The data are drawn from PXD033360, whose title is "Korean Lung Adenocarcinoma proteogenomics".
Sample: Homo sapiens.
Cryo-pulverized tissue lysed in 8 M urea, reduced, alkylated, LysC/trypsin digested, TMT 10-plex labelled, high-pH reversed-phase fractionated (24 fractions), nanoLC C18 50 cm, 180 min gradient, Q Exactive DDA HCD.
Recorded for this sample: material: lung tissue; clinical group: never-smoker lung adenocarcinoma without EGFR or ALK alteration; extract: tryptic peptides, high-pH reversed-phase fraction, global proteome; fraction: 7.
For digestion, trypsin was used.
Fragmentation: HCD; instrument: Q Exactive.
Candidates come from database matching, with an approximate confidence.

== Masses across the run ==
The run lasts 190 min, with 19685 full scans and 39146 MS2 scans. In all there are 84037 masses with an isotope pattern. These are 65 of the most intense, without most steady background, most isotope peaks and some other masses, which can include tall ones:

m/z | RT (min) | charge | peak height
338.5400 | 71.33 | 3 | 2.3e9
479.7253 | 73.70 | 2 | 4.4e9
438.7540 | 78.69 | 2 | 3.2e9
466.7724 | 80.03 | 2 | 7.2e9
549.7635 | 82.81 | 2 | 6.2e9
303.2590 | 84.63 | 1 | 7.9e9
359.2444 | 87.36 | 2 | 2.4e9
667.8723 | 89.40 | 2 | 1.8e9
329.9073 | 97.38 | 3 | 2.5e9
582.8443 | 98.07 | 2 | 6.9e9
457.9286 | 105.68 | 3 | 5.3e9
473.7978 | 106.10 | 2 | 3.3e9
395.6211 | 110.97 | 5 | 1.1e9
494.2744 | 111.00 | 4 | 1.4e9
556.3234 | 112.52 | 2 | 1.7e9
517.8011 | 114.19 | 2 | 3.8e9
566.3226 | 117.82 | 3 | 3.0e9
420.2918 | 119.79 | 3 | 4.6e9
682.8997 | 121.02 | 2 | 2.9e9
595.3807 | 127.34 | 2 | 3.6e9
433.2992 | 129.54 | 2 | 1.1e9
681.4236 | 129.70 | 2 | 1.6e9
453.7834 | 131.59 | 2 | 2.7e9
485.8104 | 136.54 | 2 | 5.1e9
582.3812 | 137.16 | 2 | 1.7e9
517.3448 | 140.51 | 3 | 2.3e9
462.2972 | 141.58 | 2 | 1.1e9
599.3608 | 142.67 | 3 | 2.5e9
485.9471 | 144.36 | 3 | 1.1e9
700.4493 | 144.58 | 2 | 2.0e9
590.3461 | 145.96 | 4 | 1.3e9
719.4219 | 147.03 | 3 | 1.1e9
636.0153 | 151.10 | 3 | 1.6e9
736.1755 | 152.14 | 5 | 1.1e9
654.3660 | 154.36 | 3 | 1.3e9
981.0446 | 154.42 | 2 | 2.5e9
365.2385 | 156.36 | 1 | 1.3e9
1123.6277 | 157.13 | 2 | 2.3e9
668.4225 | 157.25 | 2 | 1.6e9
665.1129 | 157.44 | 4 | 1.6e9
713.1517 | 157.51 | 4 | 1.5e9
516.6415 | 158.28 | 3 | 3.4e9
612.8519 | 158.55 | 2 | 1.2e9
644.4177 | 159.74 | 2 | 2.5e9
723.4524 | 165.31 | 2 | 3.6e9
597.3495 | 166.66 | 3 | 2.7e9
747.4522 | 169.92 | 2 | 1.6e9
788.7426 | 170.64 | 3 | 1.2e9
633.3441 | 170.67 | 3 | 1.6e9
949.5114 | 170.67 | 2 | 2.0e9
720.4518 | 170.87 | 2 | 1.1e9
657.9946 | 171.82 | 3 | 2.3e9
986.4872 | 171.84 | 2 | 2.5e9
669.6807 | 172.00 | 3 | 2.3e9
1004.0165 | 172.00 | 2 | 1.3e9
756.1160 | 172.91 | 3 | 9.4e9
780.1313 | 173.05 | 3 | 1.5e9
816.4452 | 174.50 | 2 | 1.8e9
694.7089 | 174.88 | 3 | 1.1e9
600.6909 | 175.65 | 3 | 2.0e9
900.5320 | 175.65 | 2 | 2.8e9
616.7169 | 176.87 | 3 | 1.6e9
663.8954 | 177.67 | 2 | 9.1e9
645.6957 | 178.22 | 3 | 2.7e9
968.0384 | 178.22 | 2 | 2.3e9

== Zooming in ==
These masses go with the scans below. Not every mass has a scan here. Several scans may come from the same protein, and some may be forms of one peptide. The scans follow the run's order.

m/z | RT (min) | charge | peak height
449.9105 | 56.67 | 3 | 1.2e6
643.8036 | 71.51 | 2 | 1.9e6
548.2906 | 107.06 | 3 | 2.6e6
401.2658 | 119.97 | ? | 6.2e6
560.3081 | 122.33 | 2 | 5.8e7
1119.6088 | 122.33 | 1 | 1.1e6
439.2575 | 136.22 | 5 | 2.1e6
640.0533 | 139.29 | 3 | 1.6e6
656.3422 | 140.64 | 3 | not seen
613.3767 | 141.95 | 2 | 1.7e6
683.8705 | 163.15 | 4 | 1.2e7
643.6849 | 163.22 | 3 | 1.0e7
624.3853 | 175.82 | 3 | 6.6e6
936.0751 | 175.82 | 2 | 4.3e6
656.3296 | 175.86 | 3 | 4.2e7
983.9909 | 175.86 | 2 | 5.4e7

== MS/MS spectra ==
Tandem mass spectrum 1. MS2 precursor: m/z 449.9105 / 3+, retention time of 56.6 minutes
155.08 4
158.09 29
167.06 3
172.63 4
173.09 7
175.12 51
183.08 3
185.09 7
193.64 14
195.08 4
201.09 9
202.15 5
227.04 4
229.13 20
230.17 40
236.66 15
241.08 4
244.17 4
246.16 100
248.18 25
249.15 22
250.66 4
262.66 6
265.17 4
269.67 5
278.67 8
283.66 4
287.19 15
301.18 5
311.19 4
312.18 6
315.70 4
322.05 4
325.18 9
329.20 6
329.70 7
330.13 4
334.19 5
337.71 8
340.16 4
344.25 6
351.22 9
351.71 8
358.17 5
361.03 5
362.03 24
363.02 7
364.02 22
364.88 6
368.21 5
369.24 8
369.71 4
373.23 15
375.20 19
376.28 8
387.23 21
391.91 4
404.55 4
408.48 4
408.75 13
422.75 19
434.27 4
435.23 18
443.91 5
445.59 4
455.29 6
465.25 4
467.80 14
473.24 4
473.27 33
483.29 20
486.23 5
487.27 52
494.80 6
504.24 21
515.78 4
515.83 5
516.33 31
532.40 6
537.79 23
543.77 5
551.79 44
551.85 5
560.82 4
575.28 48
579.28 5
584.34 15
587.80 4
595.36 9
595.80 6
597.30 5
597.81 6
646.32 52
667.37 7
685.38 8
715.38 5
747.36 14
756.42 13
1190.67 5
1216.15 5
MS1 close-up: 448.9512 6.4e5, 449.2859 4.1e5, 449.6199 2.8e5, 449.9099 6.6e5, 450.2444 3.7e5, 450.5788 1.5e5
Candidates, best first:
* [TMT6plex]-RNTTAAEEAR, 0.99
Source protein: Importin-5 (IPO5, O00410)
Interpreted peaks: {"internal TA-18": 155.08, "y(1)-17": 158.09, "internal TA": 173.09, "y(1)": 175.12, "internal AE-18": 183.08, "b(1)^2": 193.64, "internal AE": 201.09, "y(2)-17": 229.13, "cleaved tag": 230.17, "y(2)": 246.16, "b(2)^2": 250.66, "b(3)^2": 301.18, "internal AEE": 330.13, "b(4)^2": 351.71, "y(3)-17": 358.17, "y(3)": 375.20, "b(5)^2": 387.23, "b(6)^2": 422.75, "p-18^3": 443.91, "b(2)-17": 483.29, "y(4)-18": 486.23, "b(7)^2": 487.27, "y(4)": 504.24, "b(8)^2": 551.79, "y(5)": 575.28, "b(3)-17": 584.34, "y(6)": 646.32, "b(4)-17": 685.38, "y(7)": 747.36, "b(5)-17": 756.42}

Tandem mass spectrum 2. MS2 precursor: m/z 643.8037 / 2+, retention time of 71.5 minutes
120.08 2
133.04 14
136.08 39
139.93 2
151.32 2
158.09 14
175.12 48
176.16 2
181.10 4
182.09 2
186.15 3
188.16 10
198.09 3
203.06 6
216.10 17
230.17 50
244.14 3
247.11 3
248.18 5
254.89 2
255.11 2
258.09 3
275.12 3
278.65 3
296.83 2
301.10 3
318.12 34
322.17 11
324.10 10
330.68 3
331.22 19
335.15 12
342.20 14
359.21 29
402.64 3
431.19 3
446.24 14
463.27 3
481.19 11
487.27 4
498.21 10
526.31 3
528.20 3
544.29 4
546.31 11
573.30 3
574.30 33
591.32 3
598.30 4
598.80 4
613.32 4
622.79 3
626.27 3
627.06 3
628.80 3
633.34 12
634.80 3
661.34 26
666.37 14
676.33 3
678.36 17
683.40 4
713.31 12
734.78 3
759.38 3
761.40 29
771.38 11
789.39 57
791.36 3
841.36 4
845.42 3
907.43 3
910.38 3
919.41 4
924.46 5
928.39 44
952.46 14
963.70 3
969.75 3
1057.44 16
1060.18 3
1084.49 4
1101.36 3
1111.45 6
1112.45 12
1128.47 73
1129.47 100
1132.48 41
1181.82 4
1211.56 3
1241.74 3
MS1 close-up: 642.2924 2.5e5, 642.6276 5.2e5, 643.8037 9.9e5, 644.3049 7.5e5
Candidates, best first:
* [TMT6plex]-ESQSQYC[Carbamidomethyl]R, 0.99
Source protein: Beta-1,3-galactosyl-O-glycosyl-glycoprotein beta-1,6-N-acetylglucosaminyltransferase 3 (GCNT3, O95395)
Interpreted peaks: {"imm C(cam)": 133.04, "imm Y": 136.08, "y(1)-17": 158.09, "y(1)": 175.12, "internal SQ-18": 198.09, "internal SQ": 216.10, "cleaved tag": 230.17, "y(2)-17": 318.12, "internal YC[Carbamidomethyl]": 324.10, "a(1)": 331.22, "y(2)": 335.15, "b(1)": 359.21, "internal SQSQ": 431.19, "b(2)": 446.24, "y(3)-17": 481.19, "y(3)": 498.21, "a(3)": 546.31, "b(3)": 574.30, "y(4)": 626.27, "a(4)": 633.34, "p-18^2": 634.80, "b(4)": 661.34, "y(5)": 713.31, "a(5)": 761.40, "b(5)-18": 771.38, "b(5)": 789.39, "y(6)": 841.36, "y(7)-18": 910.38, "a(6)": 924.46, "y(7)": 928.39, "b(6)": 952.46}

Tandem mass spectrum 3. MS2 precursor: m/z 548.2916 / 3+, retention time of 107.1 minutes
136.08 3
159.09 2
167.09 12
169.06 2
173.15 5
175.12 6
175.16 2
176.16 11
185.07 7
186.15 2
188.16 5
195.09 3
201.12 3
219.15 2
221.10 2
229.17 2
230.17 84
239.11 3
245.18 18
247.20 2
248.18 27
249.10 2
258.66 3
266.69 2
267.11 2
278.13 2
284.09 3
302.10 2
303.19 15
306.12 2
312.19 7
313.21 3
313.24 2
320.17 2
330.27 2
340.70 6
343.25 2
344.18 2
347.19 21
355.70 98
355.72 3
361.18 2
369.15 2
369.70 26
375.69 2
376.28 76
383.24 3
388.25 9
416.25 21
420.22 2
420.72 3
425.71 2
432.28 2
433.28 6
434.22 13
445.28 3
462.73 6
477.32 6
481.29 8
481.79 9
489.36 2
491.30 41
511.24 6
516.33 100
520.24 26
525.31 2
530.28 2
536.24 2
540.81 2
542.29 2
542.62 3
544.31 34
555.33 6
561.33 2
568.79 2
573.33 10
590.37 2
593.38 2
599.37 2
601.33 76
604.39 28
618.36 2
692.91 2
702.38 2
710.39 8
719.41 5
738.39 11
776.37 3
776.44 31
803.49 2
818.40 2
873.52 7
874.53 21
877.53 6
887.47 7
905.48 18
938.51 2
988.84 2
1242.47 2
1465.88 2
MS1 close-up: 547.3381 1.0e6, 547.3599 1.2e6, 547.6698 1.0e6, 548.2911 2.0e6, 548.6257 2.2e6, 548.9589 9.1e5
Candidates, best first:
* [TMT6plex]-WQGHEGDIDK[TMT6plex], 0.99
Source protein: Beta-1,3-galactosyl-O-glycosyl-glycoprotein beta-1,6-N-acetylglucosaminyltransferase 3 (GCNT3, O95395)
Interpreted peaks: {"imm W": 159.09, "internal GH-28": 167.09, "internal GH": 195.09, "cleaved tag": 230.17, "internal HE-28": 239.11, "internal HE-18": 249.10, "internal HE": 267.11, "internal EGD-18": 284.09, "internal EGD": 302.10, "b(4)-17^2": 361.18, "b(4)^2": 369.70, "y(1)": 376.28, "a(1)": 388.25, "b(1)": 416.25, "b(5)-17^2": 425.71, "b(5)^2": 434.22, "b(6)^2": 462.73, "y(2)": 491.30, "b(7)-18^2": 511.24, "b(7)^2": 520.24, "p-18^3": 542.29, "p-17^3": 542.62, "b(2)": 544.31, "a(3)": 573.33, "b(3)": 601.33, "y(3)": 604.39, "a(4)": 710.39, "y(4)": 719.41, "b(4)": 738.39, "y(5)": 776.44, "y(6)-18": 887.47, "y(6)": 905.48}

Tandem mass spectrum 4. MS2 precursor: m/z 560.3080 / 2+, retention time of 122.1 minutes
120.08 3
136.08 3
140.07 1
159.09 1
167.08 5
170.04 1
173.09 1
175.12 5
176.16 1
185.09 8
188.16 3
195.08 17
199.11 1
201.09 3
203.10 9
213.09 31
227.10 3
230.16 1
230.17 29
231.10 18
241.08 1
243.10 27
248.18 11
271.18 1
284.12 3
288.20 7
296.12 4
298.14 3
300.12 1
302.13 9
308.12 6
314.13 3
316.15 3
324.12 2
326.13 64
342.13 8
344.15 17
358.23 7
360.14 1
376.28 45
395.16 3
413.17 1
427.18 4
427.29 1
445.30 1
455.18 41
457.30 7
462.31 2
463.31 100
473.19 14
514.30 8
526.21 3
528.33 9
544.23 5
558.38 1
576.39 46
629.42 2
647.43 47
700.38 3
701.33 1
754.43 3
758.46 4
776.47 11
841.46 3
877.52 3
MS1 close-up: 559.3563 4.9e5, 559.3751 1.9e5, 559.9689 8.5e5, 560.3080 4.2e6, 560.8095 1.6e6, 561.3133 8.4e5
Candidates, best first:
* [Acetyl]-AETEALSK[TMT6plex], 0.99
Source protein: Protein HTATIP2 (HTATIP2, Q9BUP3)
Interpreted peaks: {"internal EA-28": 173.09, "internal EA": 201.09, "internal ET-28": 203.10, "internal ET-18": 213.09, "cleaved tag": 230.17, "internal ET": 231.10, "b(2)": 243.10, "internal TEA-18": 284.12, "internal TEA": 302.13, "a(3)": 316.15, "b(3)-18": 326.13, "internal ETE-18": 342.13, "b(3)": 344.15, "internal ETE": 360.14, "y(1)": 376.28, "y(2)-18": 445.30, "b(4)-18": 455.18, "y(2)": 463.31, "b(4)": 473.19, "b(5)-18": 526.21, "b(5)": 544.23, "y(3)-18": 558.38, "y(3)": 576.39, "y(4)-18": 629.42, "y(4)": 647.43, "y(5)-18": 758.46, "y(5)": 776.47, "y(6)": 877.52}
Probable second peptide in the scan: [TMT6plex]-QVAPESHWPELR [z=3] - y(1) 175.12, y(2) 288.20, b(2) 457.30, y(4) 514.30, b(3) 528.33, y(5) 700.38, b(5) 754.43, b(6) 841.46

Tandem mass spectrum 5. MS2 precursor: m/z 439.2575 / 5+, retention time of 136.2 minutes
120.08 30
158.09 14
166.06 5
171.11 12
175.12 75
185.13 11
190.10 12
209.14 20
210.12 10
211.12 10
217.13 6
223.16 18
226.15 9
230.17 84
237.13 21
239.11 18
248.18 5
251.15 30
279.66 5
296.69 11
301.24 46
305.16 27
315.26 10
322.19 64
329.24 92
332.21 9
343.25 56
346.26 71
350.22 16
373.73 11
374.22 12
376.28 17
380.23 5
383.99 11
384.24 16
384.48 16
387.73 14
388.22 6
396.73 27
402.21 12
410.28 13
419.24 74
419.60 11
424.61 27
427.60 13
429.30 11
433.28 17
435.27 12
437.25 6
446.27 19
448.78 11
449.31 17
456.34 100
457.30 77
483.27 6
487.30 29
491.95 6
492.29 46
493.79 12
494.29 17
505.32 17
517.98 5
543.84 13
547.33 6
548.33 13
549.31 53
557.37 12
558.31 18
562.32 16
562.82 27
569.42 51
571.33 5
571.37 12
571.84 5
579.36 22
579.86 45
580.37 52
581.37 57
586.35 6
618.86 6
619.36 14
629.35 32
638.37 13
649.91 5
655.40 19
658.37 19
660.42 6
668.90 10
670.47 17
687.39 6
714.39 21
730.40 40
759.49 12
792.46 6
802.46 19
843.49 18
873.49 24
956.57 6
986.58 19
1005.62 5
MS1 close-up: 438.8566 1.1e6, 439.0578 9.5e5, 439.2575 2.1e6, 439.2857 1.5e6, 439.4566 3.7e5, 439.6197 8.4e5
Candidates, best first:
* [TMT6plex]-VQPTHVIHLAAM[Oxidation]VGGLFR selected as M+1, 0.90
Source protein: GDP-L-fucose synthase (GFUS, Q13630)
Interpreted peaks: {"imm F": 120.08, "y(1)-17": 158.09, "y(1)": 175.12, "cleaved tag": 230.17, "a(1)": 301.24, "y(2)-17": 305.16, "y(2)": 322.19, "b(1)": 329.24, "internal HVI": 350.22, "b(5)-18^2": 387.73, "b(5)-17^2": 388.22, "b(5)^2": 396.73, "a(2)": 429.30, "y(3)": 435.27, "b(6)^2": 446.27, "b(2)": 457.30, "y(4)": 492.29, "b(7)-17^2": 494.29, "y(5)": 549.31, "b(8)-17^2": 562.82, "b(8)^2": 571.33, "b(8)^2 isotope": 571.84, "b(9)-17^2": 619.36, "b(4)-17": 638.37, "b(4)": 655.40, "b(5)": 792.46, "y(8)-64": 802.46, "y(9)-64": 873.49, "y(10)-64": 986.58}

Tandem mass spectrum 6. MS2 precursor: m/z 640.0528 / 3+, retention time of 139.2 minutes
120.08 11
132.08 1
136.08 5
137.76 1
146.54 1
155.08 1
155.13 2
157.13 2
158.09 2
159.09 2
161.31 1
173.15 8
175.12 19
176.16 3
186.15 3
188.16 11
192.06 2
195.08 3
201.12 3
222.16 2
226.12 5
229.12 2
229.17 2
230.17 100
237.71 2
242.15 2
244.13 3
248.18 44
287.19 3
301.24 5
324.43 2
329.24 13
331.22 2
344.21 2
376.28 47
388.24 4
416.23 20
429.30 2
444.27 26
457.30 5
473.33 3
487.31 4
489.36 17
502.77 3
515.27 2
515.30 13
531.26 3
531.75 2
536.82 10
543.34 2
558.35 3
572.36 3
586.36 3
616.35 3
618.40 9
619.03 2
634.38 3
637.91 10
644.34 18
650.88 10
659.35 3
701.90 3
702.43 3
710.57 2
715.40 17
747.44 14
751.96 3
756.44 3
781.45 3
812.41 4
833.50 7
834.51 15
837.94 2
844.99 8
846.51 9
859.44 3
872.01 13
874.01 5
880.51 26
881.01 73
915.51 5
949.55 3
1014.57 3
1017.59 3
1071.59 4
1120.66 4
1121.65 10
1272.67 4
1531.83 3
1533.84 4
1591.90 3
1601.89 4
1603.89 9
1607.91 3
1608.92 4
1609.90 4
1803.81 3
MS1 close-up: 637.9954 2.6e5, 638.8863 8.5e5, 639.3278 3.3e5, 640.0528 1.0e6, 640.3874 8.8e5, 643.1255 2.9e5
Candidates, best first:
* [TMT6plex]-GEVEAK[TMT6plex]VEELK[TMT6plex], 0.99
Source protein: Protein HTATIP2 (HTATIP2, Q9BUP3)
Interpreted peaks: {"cleaved tag": 230.17, "b(1)": 287.19, "y(1)": 376.28, "a(2)": 388.24, "b(2)": 416.23, "a(3)": 487.31, "y(2)": 489.36, "b(3)": 515.30, "b(6)^2": 536.82, "internal EAK[TMT6plex]": 558.35, "b(7)^2": 586.36, "a(4)": 616.35, "y(3)": 618.40, "p-17^3": 634.38, "y(7)^2": 637.91, "b(4)": 644.34, "b(8)^2": 650.88, "y(8)^2": 702.43, "b(9)^2": 715.40, "y(4)": 747.44, "y(9)^2": 751.96, "y(5)": 846.51}

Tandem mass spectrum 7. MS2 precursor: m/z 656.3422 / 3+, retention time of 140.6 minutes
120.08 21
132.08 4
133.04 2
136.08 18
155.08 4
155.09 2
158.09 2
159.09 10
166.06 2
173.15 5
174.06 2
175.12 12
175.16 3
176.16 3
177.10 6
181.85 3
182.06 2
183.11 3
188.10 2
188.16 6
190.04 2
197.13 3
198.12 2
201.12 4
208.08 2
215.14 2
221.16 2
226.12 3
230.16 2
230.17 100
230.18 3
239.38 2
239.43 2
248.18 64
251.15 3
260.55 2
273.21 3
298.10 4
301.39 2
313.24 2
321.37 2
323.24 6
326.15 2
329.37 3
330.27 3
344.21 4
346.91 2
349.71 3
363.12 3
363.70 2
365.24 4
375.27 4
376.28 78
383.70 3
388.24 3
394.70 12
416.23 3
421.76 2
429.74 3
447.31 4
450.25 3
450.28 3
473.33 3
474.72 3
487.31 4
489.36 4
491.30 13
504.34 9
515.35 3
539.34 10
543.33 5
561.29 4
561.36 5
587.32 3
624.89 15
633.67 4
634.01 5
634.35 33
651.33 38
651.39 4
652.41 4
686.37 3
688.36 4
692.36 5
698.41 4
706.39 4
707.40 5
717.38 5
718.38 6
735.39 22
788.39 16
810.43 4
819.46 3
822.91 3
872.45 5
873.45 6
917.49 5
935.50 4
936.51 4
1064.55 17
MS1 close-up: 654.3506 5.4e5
Candidates, best first: unknown

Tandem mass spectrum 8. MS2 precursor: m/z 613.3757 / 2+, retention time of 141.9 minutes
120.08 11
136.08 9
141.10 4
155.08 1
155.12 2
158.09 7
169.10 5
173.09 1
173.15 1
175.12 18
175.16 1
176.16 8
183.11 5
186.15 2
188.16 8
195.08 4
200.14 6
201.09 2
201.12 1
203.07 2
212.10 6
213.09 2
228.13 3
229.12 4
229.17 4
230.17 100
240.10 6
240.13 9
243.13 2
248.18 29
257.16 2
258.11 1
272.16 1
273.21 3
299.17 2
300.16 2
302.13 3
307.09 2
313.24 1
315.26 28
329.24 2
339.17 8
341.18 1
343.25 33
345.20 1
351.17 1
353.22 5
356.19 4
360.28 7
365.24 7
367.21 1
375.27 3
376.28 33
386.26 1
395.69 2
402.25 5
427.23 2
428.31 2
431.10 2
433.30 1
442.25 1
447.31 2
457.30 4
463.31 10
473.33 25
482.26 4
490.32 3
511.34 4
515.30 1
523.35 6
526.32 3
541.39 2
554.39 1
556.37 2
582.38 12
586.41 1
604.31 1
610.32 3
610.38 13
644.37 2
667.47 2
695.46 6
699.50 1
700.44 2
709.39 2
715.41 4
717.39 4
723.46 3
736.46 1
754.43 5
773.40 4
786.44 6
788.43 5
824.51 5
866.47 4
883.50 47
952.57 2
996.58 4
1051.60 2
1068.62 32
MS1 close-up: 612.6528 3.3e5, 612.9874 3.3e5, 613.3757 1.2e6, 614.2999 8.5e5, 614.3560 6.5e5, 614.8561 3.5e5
Candidates, best first:
* [TMT6plex]-LPAALEQVR, 0.99
Source protein: Next to BRCA1 gene 1 protein (NBR1, Q14596)
Interpreted peaks: {"y(1)-17": 158.09, "y(1)": 175.12, "cleaved tag": 230.17, "internal PAA": 240.13, "y(2)-17": 257.16, "a(1)": 315.26, "b(1)": 343.25, "internal PAAL": 353.22, "y(3)": 402.25, "y(8)^2": 442.25, "internal PAALE": 482.26, "b(3)": 511.34, "a(4)": 554.39, "b(4)": 582.38, "internal PAALEQ": 610.32, "y(5)": 644.37, "a(5)": 667.47, "b(5)": 695.46, "y(6)": 715.41, "y(7)": 786.44, "b(6)": 824.51, "y(8)-17": 866.47, "y(8)": 883.50, "b(7)": 952.57}

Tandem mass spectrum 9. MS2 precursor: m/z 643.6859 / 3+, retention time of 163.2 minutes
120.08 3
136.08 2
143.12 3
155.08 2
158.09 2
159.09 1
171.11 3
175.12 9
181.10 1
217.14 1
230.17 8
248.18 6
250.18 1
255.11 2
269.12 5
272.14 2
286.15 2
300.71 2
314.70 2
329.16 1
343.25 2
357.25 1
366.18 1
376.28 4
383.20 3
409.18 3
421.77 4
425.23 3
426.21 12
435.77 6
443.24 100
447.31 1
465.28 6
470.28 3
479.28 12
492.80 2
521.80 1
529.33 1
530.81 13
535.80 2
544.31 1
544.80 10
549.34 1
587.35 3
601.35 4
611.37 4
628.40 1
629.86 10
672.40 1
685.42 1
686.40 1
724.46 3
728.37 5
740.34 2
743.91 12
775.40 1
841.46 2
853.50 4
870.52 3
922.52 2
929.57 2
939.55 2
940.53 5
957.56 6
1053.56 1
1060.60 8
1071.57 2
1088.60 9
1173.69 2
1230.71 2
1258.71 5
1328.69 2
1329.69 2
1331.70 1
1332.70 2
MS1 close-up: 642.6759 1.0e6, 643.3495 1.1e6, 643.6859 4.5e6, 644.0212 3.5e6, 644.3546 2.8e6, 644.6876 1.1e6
Candidates, best first:
* [TMT6plex]-IRELESMIGIDPGNR, 0.99
Source protein: D-glutamate cyclase, mitochondrial (DGLUCY, Q7Z3D6)
Interpreted peaks: {"internal IG-28": 143.12, "internal PG": 155.08, "y(1)-17": 158.09, "internal IG": 171.11, "y(1)": 175.12, "cleaved tag": 230.17, "b(2)^2": 250.18, "internal PGN": 269.12, "y(2)-17": 272.14, "internal RE": 286.15, "b(3)^2": 314.70, "y(3)-17": 329.16, "b(1)": 343.25, "y(4)-18": 425.23, "y(4)-17": 426.21, "b(5)^2": 435.77, "y(4)": 443.24, "b(6)-18^2": 470.28, "b(6)^2": 479.28, "b(7)-18^2": 535.80, "b(7)^2": 544.80, "b(8)^2": 601.35, "b(3)-17": 611.37, "b(3)": 628.40, "b(9)^2": 629.86, "b(10)^2": 686.40, "b(4)-17": 724.46, "y(7)": 728.37, "b(11)^2": 743.91, "y(8)": 841.46, "b(5)-17": 853.50, "b(5)": 870.52, "a(6)": 929.57, "b(6)-18": 939.55, "b(6)-17": 940.53, "b(6)": 957.56, "a(7)": 1060.60, "b(7)-17": 1071.57, "b(7)": 1088.60, "a(9)": 1230.71, "b(9)": 1258.71}

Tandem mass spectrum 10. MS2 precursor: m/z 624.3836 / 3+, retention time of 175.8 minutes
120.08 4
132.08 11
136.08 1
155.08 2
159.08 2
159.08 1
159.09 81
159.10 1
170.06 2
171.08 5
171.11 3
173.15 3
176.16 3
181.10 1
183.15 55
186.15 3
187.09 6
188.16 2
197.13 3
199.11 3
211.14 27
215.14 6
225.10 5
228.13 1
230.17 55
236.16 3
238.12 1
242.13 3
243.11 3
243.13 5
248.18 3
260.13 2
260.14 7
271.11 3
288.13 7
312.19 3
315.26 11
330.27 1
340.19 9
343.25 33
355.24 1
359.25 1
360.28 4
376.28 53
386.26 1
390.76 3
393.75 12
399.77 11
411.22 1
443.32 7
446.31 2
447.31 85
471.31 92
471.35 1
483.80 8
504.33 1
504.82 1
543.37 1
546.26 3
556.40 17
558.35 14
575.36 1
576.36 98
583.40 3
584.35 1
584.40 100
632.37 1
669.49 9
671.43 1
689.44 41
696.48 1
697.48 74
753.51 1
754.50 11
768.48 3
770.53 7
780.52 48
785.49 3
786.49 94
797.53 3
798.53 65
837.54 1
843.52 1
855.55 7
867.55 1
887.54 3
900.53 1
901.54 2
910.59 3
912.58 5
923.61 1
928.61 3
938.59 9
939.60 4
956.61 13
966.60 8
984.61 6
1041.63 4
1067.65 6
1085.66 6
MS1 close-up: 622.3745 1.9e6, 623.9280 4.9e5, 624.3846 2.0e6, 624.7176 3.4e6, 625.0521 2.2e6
Candidates, best first:
* [TMT6plex]-LQLLTWTPLEAK[TMT6plex], 0.99
Source protein: PAX3- and PAX7-binding protein 1 (PAXBP1, Q9Y5B6)
Interpreted peaks: {"imm W": 159.09, "internal TP-28": 171.11, "internal TP-18": 181.10, "internal PL-28": 183.15, "internal LT-18": 197.13, "internal TP": 199.11, "internal PL": 211.14, "internal LT": 215.14, "cleaved tag": 230.17, "internal LE": 243.13, "internal TW-28": 260.14, "internal TW": 288.13, "internal TPL": 312.19, "a(1)": 315.26, "internal PLE": 340.19, "b(1)": 343.25, "internal QLL": 355.24, "y(1)-17": 359.25, "y(1)": 376.28, "y(5)^2": 393.75, "internal PLEA": 411.22, "a(2)": 443.32, "y(2)": 447.31, "b(2)": 471.31, "a(3)": 556.40, "y(3)-18": 558.35, "y(3)": 576.36, "b(3)": 584.40, "a(4)": 669.49, "y(4)-18": 671.43, "y(4)": 689.44, "b(4)": 697.48, "y(5)-18": 768.48, "a(5)": 770.53, "b(5)-18": 780.52, "y(5)": 786.49, "b(5)": 798.53, "y(6)": 887.54, "a(6)": 956.61, "b(6)-18": 966.60, "b(6)": 984.61, "b(7)-18": 1067.65, "b(7)": 1085.66}

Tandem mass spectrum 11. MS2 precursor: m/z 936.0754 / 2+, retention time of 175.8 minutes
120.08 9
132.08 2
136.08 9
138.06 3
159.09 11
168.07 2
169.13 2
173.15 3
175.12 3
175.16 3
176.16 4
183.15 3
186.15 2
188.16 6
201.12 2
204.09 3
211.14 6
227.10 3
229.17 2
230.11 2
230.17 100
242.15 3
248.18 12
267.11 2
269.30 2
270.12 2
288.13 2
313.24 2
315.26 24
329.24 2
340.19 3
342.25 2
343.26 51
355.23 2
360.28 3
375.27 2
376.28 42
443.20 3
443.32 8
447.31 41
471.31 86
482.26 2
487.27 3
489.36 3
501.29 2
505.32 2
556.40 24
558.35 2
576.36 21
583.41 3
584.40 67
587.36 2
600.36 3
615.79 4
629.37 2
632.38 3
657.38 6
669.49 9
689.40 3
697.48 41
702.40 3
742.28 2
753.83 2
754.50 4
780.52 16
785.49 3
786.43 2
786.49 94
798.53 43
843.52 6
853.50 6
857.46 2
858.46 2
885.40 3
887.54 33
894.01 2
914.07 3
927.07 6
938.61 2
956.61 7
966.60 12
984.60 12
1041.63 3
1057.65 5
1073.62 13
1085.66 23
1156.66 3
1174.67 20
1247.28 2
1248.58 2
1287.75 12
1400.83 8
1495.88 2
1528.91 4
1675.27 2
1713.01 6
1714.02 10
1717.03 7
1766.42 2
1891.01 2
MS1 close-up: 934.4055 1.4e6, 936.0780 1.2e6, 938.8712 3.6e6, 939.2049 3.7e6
Same neutral mass as scan 10, at another charge and at about the same time. Shared peaks include scan 10's b(5), b(6), b(7), y(1), y(2), y(3), y(5) and y(6).
Candidates, best first:
* [TMT6plex]-LQLLTWTPLEAK[TMT6plex], 0.99
Source protein: PAX3- and PAX7-binding protein 1 (PAXBP1, Q9Y5B6)
Interpreted peaks: {"imm W": 159.09, "internal PL-28": 183.15, "internal PL": 211.14, "cleaved tag": 230.17, "internal QL": 242.15, "internal TW-18": 270.12, "internal TW": 288.13, "a(1)": 315.26, "internal PLE": 340.19, "b(1)": 343.26, "internal QLL": 355.23, "y(1)": 376.28, "a(2)": 443.32, "y(2)": 447.31, "b(2)": 471.31, "a(3)": 556.40, "y(3)-18": 558.35, "y(3)": 576.36, "b(3)": 584.40, "a(4)": 669.49, "b(4)": 697.48, "b(5)-18": 780.52, "y(5)": 786.49, "b(5)": 798.53, "y(6)": 887.54, "p-18^2": 927.07, "a(6)": 956.61, "b(6)-18": 966.60, "b(6)": 984.60, "y(7)": 1073.62, "b(7)": 1085.66, "y(8)-18": 1156.66, "y(8)": 1174.67, "y(9)": 1287.75, "y(10)": 1400.83, "b(11)": 1495.88, "y(11)": 1528.91}

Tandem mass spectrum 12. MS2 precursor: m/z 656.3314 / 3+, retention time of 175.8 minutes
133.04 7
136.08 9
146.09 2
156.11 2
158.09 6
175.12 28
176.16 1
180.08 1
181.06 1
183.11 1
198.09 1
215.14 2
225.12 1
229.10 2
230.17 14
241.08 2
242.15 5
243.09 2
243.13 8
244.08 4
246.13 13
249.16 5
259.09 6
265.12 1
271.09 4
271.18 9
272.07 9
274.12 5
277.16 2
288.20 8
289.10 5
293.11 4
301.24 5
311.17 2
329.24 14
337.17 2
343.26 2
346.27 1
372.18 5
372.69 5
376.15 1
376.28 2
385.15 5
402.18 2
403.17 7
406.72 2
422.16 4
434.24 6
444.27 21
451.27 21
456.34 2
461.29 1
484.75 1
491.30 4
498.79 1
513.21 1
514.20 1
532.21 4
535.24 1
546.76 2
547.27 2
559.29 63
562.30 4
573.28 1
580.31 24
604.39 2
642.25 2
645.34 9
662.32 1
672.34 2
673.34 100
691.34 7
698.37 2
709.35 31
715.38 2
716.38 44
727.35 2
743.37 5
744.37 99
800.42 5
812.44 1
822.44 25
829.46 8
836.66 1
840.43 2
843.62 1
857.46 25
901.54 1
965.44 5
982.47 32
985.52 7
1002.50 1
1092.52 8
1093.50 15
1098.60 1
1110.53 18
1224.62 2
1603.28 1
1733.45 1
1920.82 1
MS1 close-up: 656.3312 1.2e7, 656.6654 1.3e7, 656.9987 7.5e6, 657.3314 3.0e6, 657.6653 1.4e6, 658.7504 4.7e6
Candidates, best first:
* [TMT6plex]-VDDNALQC[Carbamidomethyl]LEEYLR, 0.99
Source protein: Beta-1,3-galactosyl-O-glycosyl-glycoprotein beta-1,6-N-acetylglucosaminyltransferase 3 (GCNT3, O95395)
Interpreted peaks: {"imm C(cam)": 133.04, "imm Y": 136.08, "y(1)-17": 158.09, "y(1)": 175.12, "internal LE-28": 215.14, "internal LE-18": 225.12, "cleaved tag": 230.17, "internal EE-18": 241.08, "internal LQ": 242.15, "internal LE": 243.13, "internal C[Carbamidomethyl]L-28": 246.13, "internal YL-28": 249.16, "internal EE": 259.09, "internal EY-28": 265.12, "y(2)-17": 271.18, "internal C[Carbamidomethyl]L": 274.12, "internal YL": 277.16, "y(2)": 288.20, "internal QC[Carbamidomethyl]": 289.10, "internal EY": 293.11, "a(1)": 301.24, "b(1)": 329.24, "internal LEE": 372.18, "internal C[Carbamidomethyl]LE-18": 385.15, "internal LQC[Carbamidomethyl]": 402.18, "internal C[Carbamidomethyl]LE": 403.17, "internal EEY": 422.16, "y(3)-17": 434.24, "b(2)": 444.27, "y(3)": 451.27, "internal C[Carbamidomethyl]LEE": 532.21, "internal LEEY": 535.24, "y(8)-18^2": 546.76, "y(8)-18^2 isotope": 547.27, "b(3)": 559.29, "y(4)-18": 562.30, "y(4)": 580.31, "a(4)": 645.34, "b(4)": 673.34, "y(5)-18": 691.34, "y(5)": 709.35, "a(5)": 716.38, "b(5)-17": 727.35, "b(5)": 744.37, "y(6)": 822.44, "a(6)": 829.46, "b(6)-17": 840.43, "b(6)": 857.46, "y(7)-17": 965.44, "y(7)": 982.47, "b(7)": 985.52, "y(8)-18": 1092.52, "y(8)-17": 1093.50, "y(8)": 1110.53}

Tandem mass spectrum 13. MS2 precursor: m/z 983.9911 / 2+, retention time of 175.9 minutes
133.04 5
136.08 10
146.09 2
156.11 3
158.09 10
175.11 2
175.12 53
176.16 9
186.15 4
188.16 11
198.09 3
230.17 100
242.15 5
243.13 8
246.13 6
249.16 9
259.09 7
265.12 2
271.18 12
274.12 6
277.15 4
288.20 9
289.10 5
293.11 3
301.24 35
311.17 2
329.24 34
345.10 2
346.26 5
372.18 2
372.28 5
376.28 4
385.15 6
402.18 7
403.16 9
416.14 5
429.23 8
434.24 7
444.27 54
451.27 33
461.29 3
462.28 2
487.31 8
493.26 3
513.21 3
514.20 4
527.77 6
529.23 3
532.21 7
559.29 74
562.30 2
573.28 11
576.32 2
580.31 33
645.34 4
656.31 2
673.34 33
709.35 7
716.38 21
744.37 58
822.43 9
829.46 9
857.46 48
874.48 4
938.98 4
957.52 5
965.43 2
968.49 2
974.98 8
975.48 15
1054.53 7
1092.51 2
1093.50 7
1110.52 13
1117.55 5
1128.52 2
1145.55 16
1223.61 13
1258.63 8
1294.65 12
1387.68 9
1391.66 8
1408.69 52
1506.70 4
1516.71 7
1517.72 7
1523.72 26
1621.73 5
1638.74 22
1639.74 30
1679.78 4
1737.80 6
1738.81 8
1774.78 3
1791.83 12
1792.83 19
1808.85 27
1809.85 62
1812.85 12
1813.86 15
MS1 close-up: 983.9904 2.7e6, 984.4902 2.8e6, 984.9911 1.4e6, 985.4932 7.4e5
The same neutral mass as scan 12, at another charge and at about the same time. The peaks in common include scan 12's b(6), y(1), y(2), y(3), y(4), y(5), y(6) and y(8).
Candidates, best first:
* [TMT6plex]-VDDNALQC[Carbamidomethyl]LEEYLR, 0.99
Source protein: Beta-1,3-galactosyl-O-glycosyl-glycoprotein beta-1,6-N-acetylglucosaminyltransferase 3 (GCNT3, O95395)
Interpreted peaks: {"imm C(cam)": 133.04, "imm Y": 136.08, "y(1)-17": 158.09, "y(1)": 175.12, "cleaved tag": 230.17, "internal LQ": 242.15, "internal LE": 243.13, "internal C[Carbamidomethyl]L-28": 246.13, "internal YL-28": 249.16, "internal EE": 259.09, "internal EY-28": 265.12, "y(2)-17": 271.18, "internal C[Carbamidomethyl]L": 274.12, "internal YL": 277.15, "y(2)": 288.20, "internal QC[Carbamidomethyl]": 289.10, "internal EY": 293.11, "a(1)": 301.24, "b(1)": 329.24, "internal DDN": 345.10, "internal LEE": 372.18, "internal C[Carbamidomethyl]LE-18": 385.15, "internal LQC[Carbamidomethyl]": 402.18, "internal C[Carbamidomethyl]LE": 403.16, "internal DDNA": 416.14, "y(3)-17": 434.24, "b(2)": 444.27, "y(3)": 451.27, "internal C[Carbamidomethyl]LEE": 532.21, "b(3)": 559.29, "y(4)-18": 562.30, "y(4)": 580.31, "a(4)": 645.34, "b(4)-17": 656.31, "b(4)": 673.34, "y(5)": 709.35, "a(5)": 716.38, "b(5)": 744.37, "y(6)": 822.43, "a(6)": 829.46, "b(6)": 857.46, "y(7)-17": 965.43, "b(7)-17": 968.49, "p-18^2": 974.98, "p-17^2": 975.48, "y(8)-18": 1092.51, "y(8)-17": 1093.50, "y(8)": 1110.52, "a(8)": 1117.55, "b(8)-17": 1128.52, "b(8)": 1145.55, "y(9)": 1223.61, "b(9)": 1258.63, "y(10)": 1294.65, "b(10)": 1387.68, "y(11)-17": 1391.66, "y(11)": 1408.69, "b(11)": 1516.71, "b(11) isotope": 1517.72, "y(12)": 1523.72, "y(13)-17": 1621.73, "y(13)": 1638.74, "y(13) isotope": 1639.74, "b(12)": 1679.78}

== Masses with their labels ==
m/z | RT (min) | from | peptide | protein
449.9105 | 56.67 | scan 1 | [TMT6plex]-RNTTAAEEAR | IPO5
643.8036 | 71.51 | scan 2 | [TMT6plex]-ESQSQYC[Carbamidomethyl]R | GCNT3
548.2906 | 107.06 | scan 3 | [TMT6plex]-WQGHEGDIDK[TMT6plex] | GCNT3
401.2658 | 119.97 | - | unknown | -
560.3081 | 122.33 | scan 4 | [Acetyl]-AETEALSK[TMT6plex] | HTATIP2
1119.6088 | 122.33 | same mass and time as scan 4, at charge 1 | [Acetyl]-AETEALSK[TMT6plex] | HTATIP2
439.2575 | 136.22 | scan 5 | [TMT6plex]-VQPTHVIHLAAM[Oxidation]VGGLFR selected as M+1 | GFUS
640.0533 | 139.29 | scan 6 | [TMT6plex]-GEVEAK[TMT6plex]VEELK[TMT6plex] | HTATIP2
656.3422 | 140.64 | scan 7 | unknown | -
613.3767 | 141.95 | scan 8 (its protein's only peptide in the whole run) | [TMT6plex]-LPAALEQVR | NBR1 (rests on one peptide)
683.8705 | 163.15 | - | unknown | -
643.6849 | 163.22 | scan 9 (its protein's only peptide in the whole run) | [TMT6plex]-IRELESMIGIDPGNR | DGLUCY (rests on one peptide)
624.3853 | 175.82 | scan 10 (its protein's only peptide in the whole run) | [TMT6plex]-LQLLTWTPLEAK[TMT6plex] | PAXBP1 (rests on one peptide)
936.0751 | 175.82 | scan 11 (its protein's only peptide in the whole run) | [TMT6plex]-LQLLTWTPLEAK[TMT6plex] | PAXBP1 (rests on one peptide)
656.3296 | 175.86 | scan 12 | [TMT6plex]-VDDNALQC[Carbamidomethyl]LEEYLR | GCNT3
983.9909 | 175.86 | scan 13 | [TMT6plex]-VDDNALQC[Carbamidomethyl]LEEYLR | GCNT3

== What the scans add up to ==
- Scans 2, 3, 12 and 13: 3 peptides of Beta-1,3-galactosyl-O-glycosyl-glycoprotein beta-1,6-N-acetylglucosaminyltransferase 3 (GCNT3, O95395). These scans cover residues 46-53, 366-375 and 416-429 of its 438 residues.
- Scans 4 and 6: 2 peptides of Protein HTATIP2 (HTATIP2, Q9BUP3). These scans cover residues 2-9 and 148-158 of its 242 residues.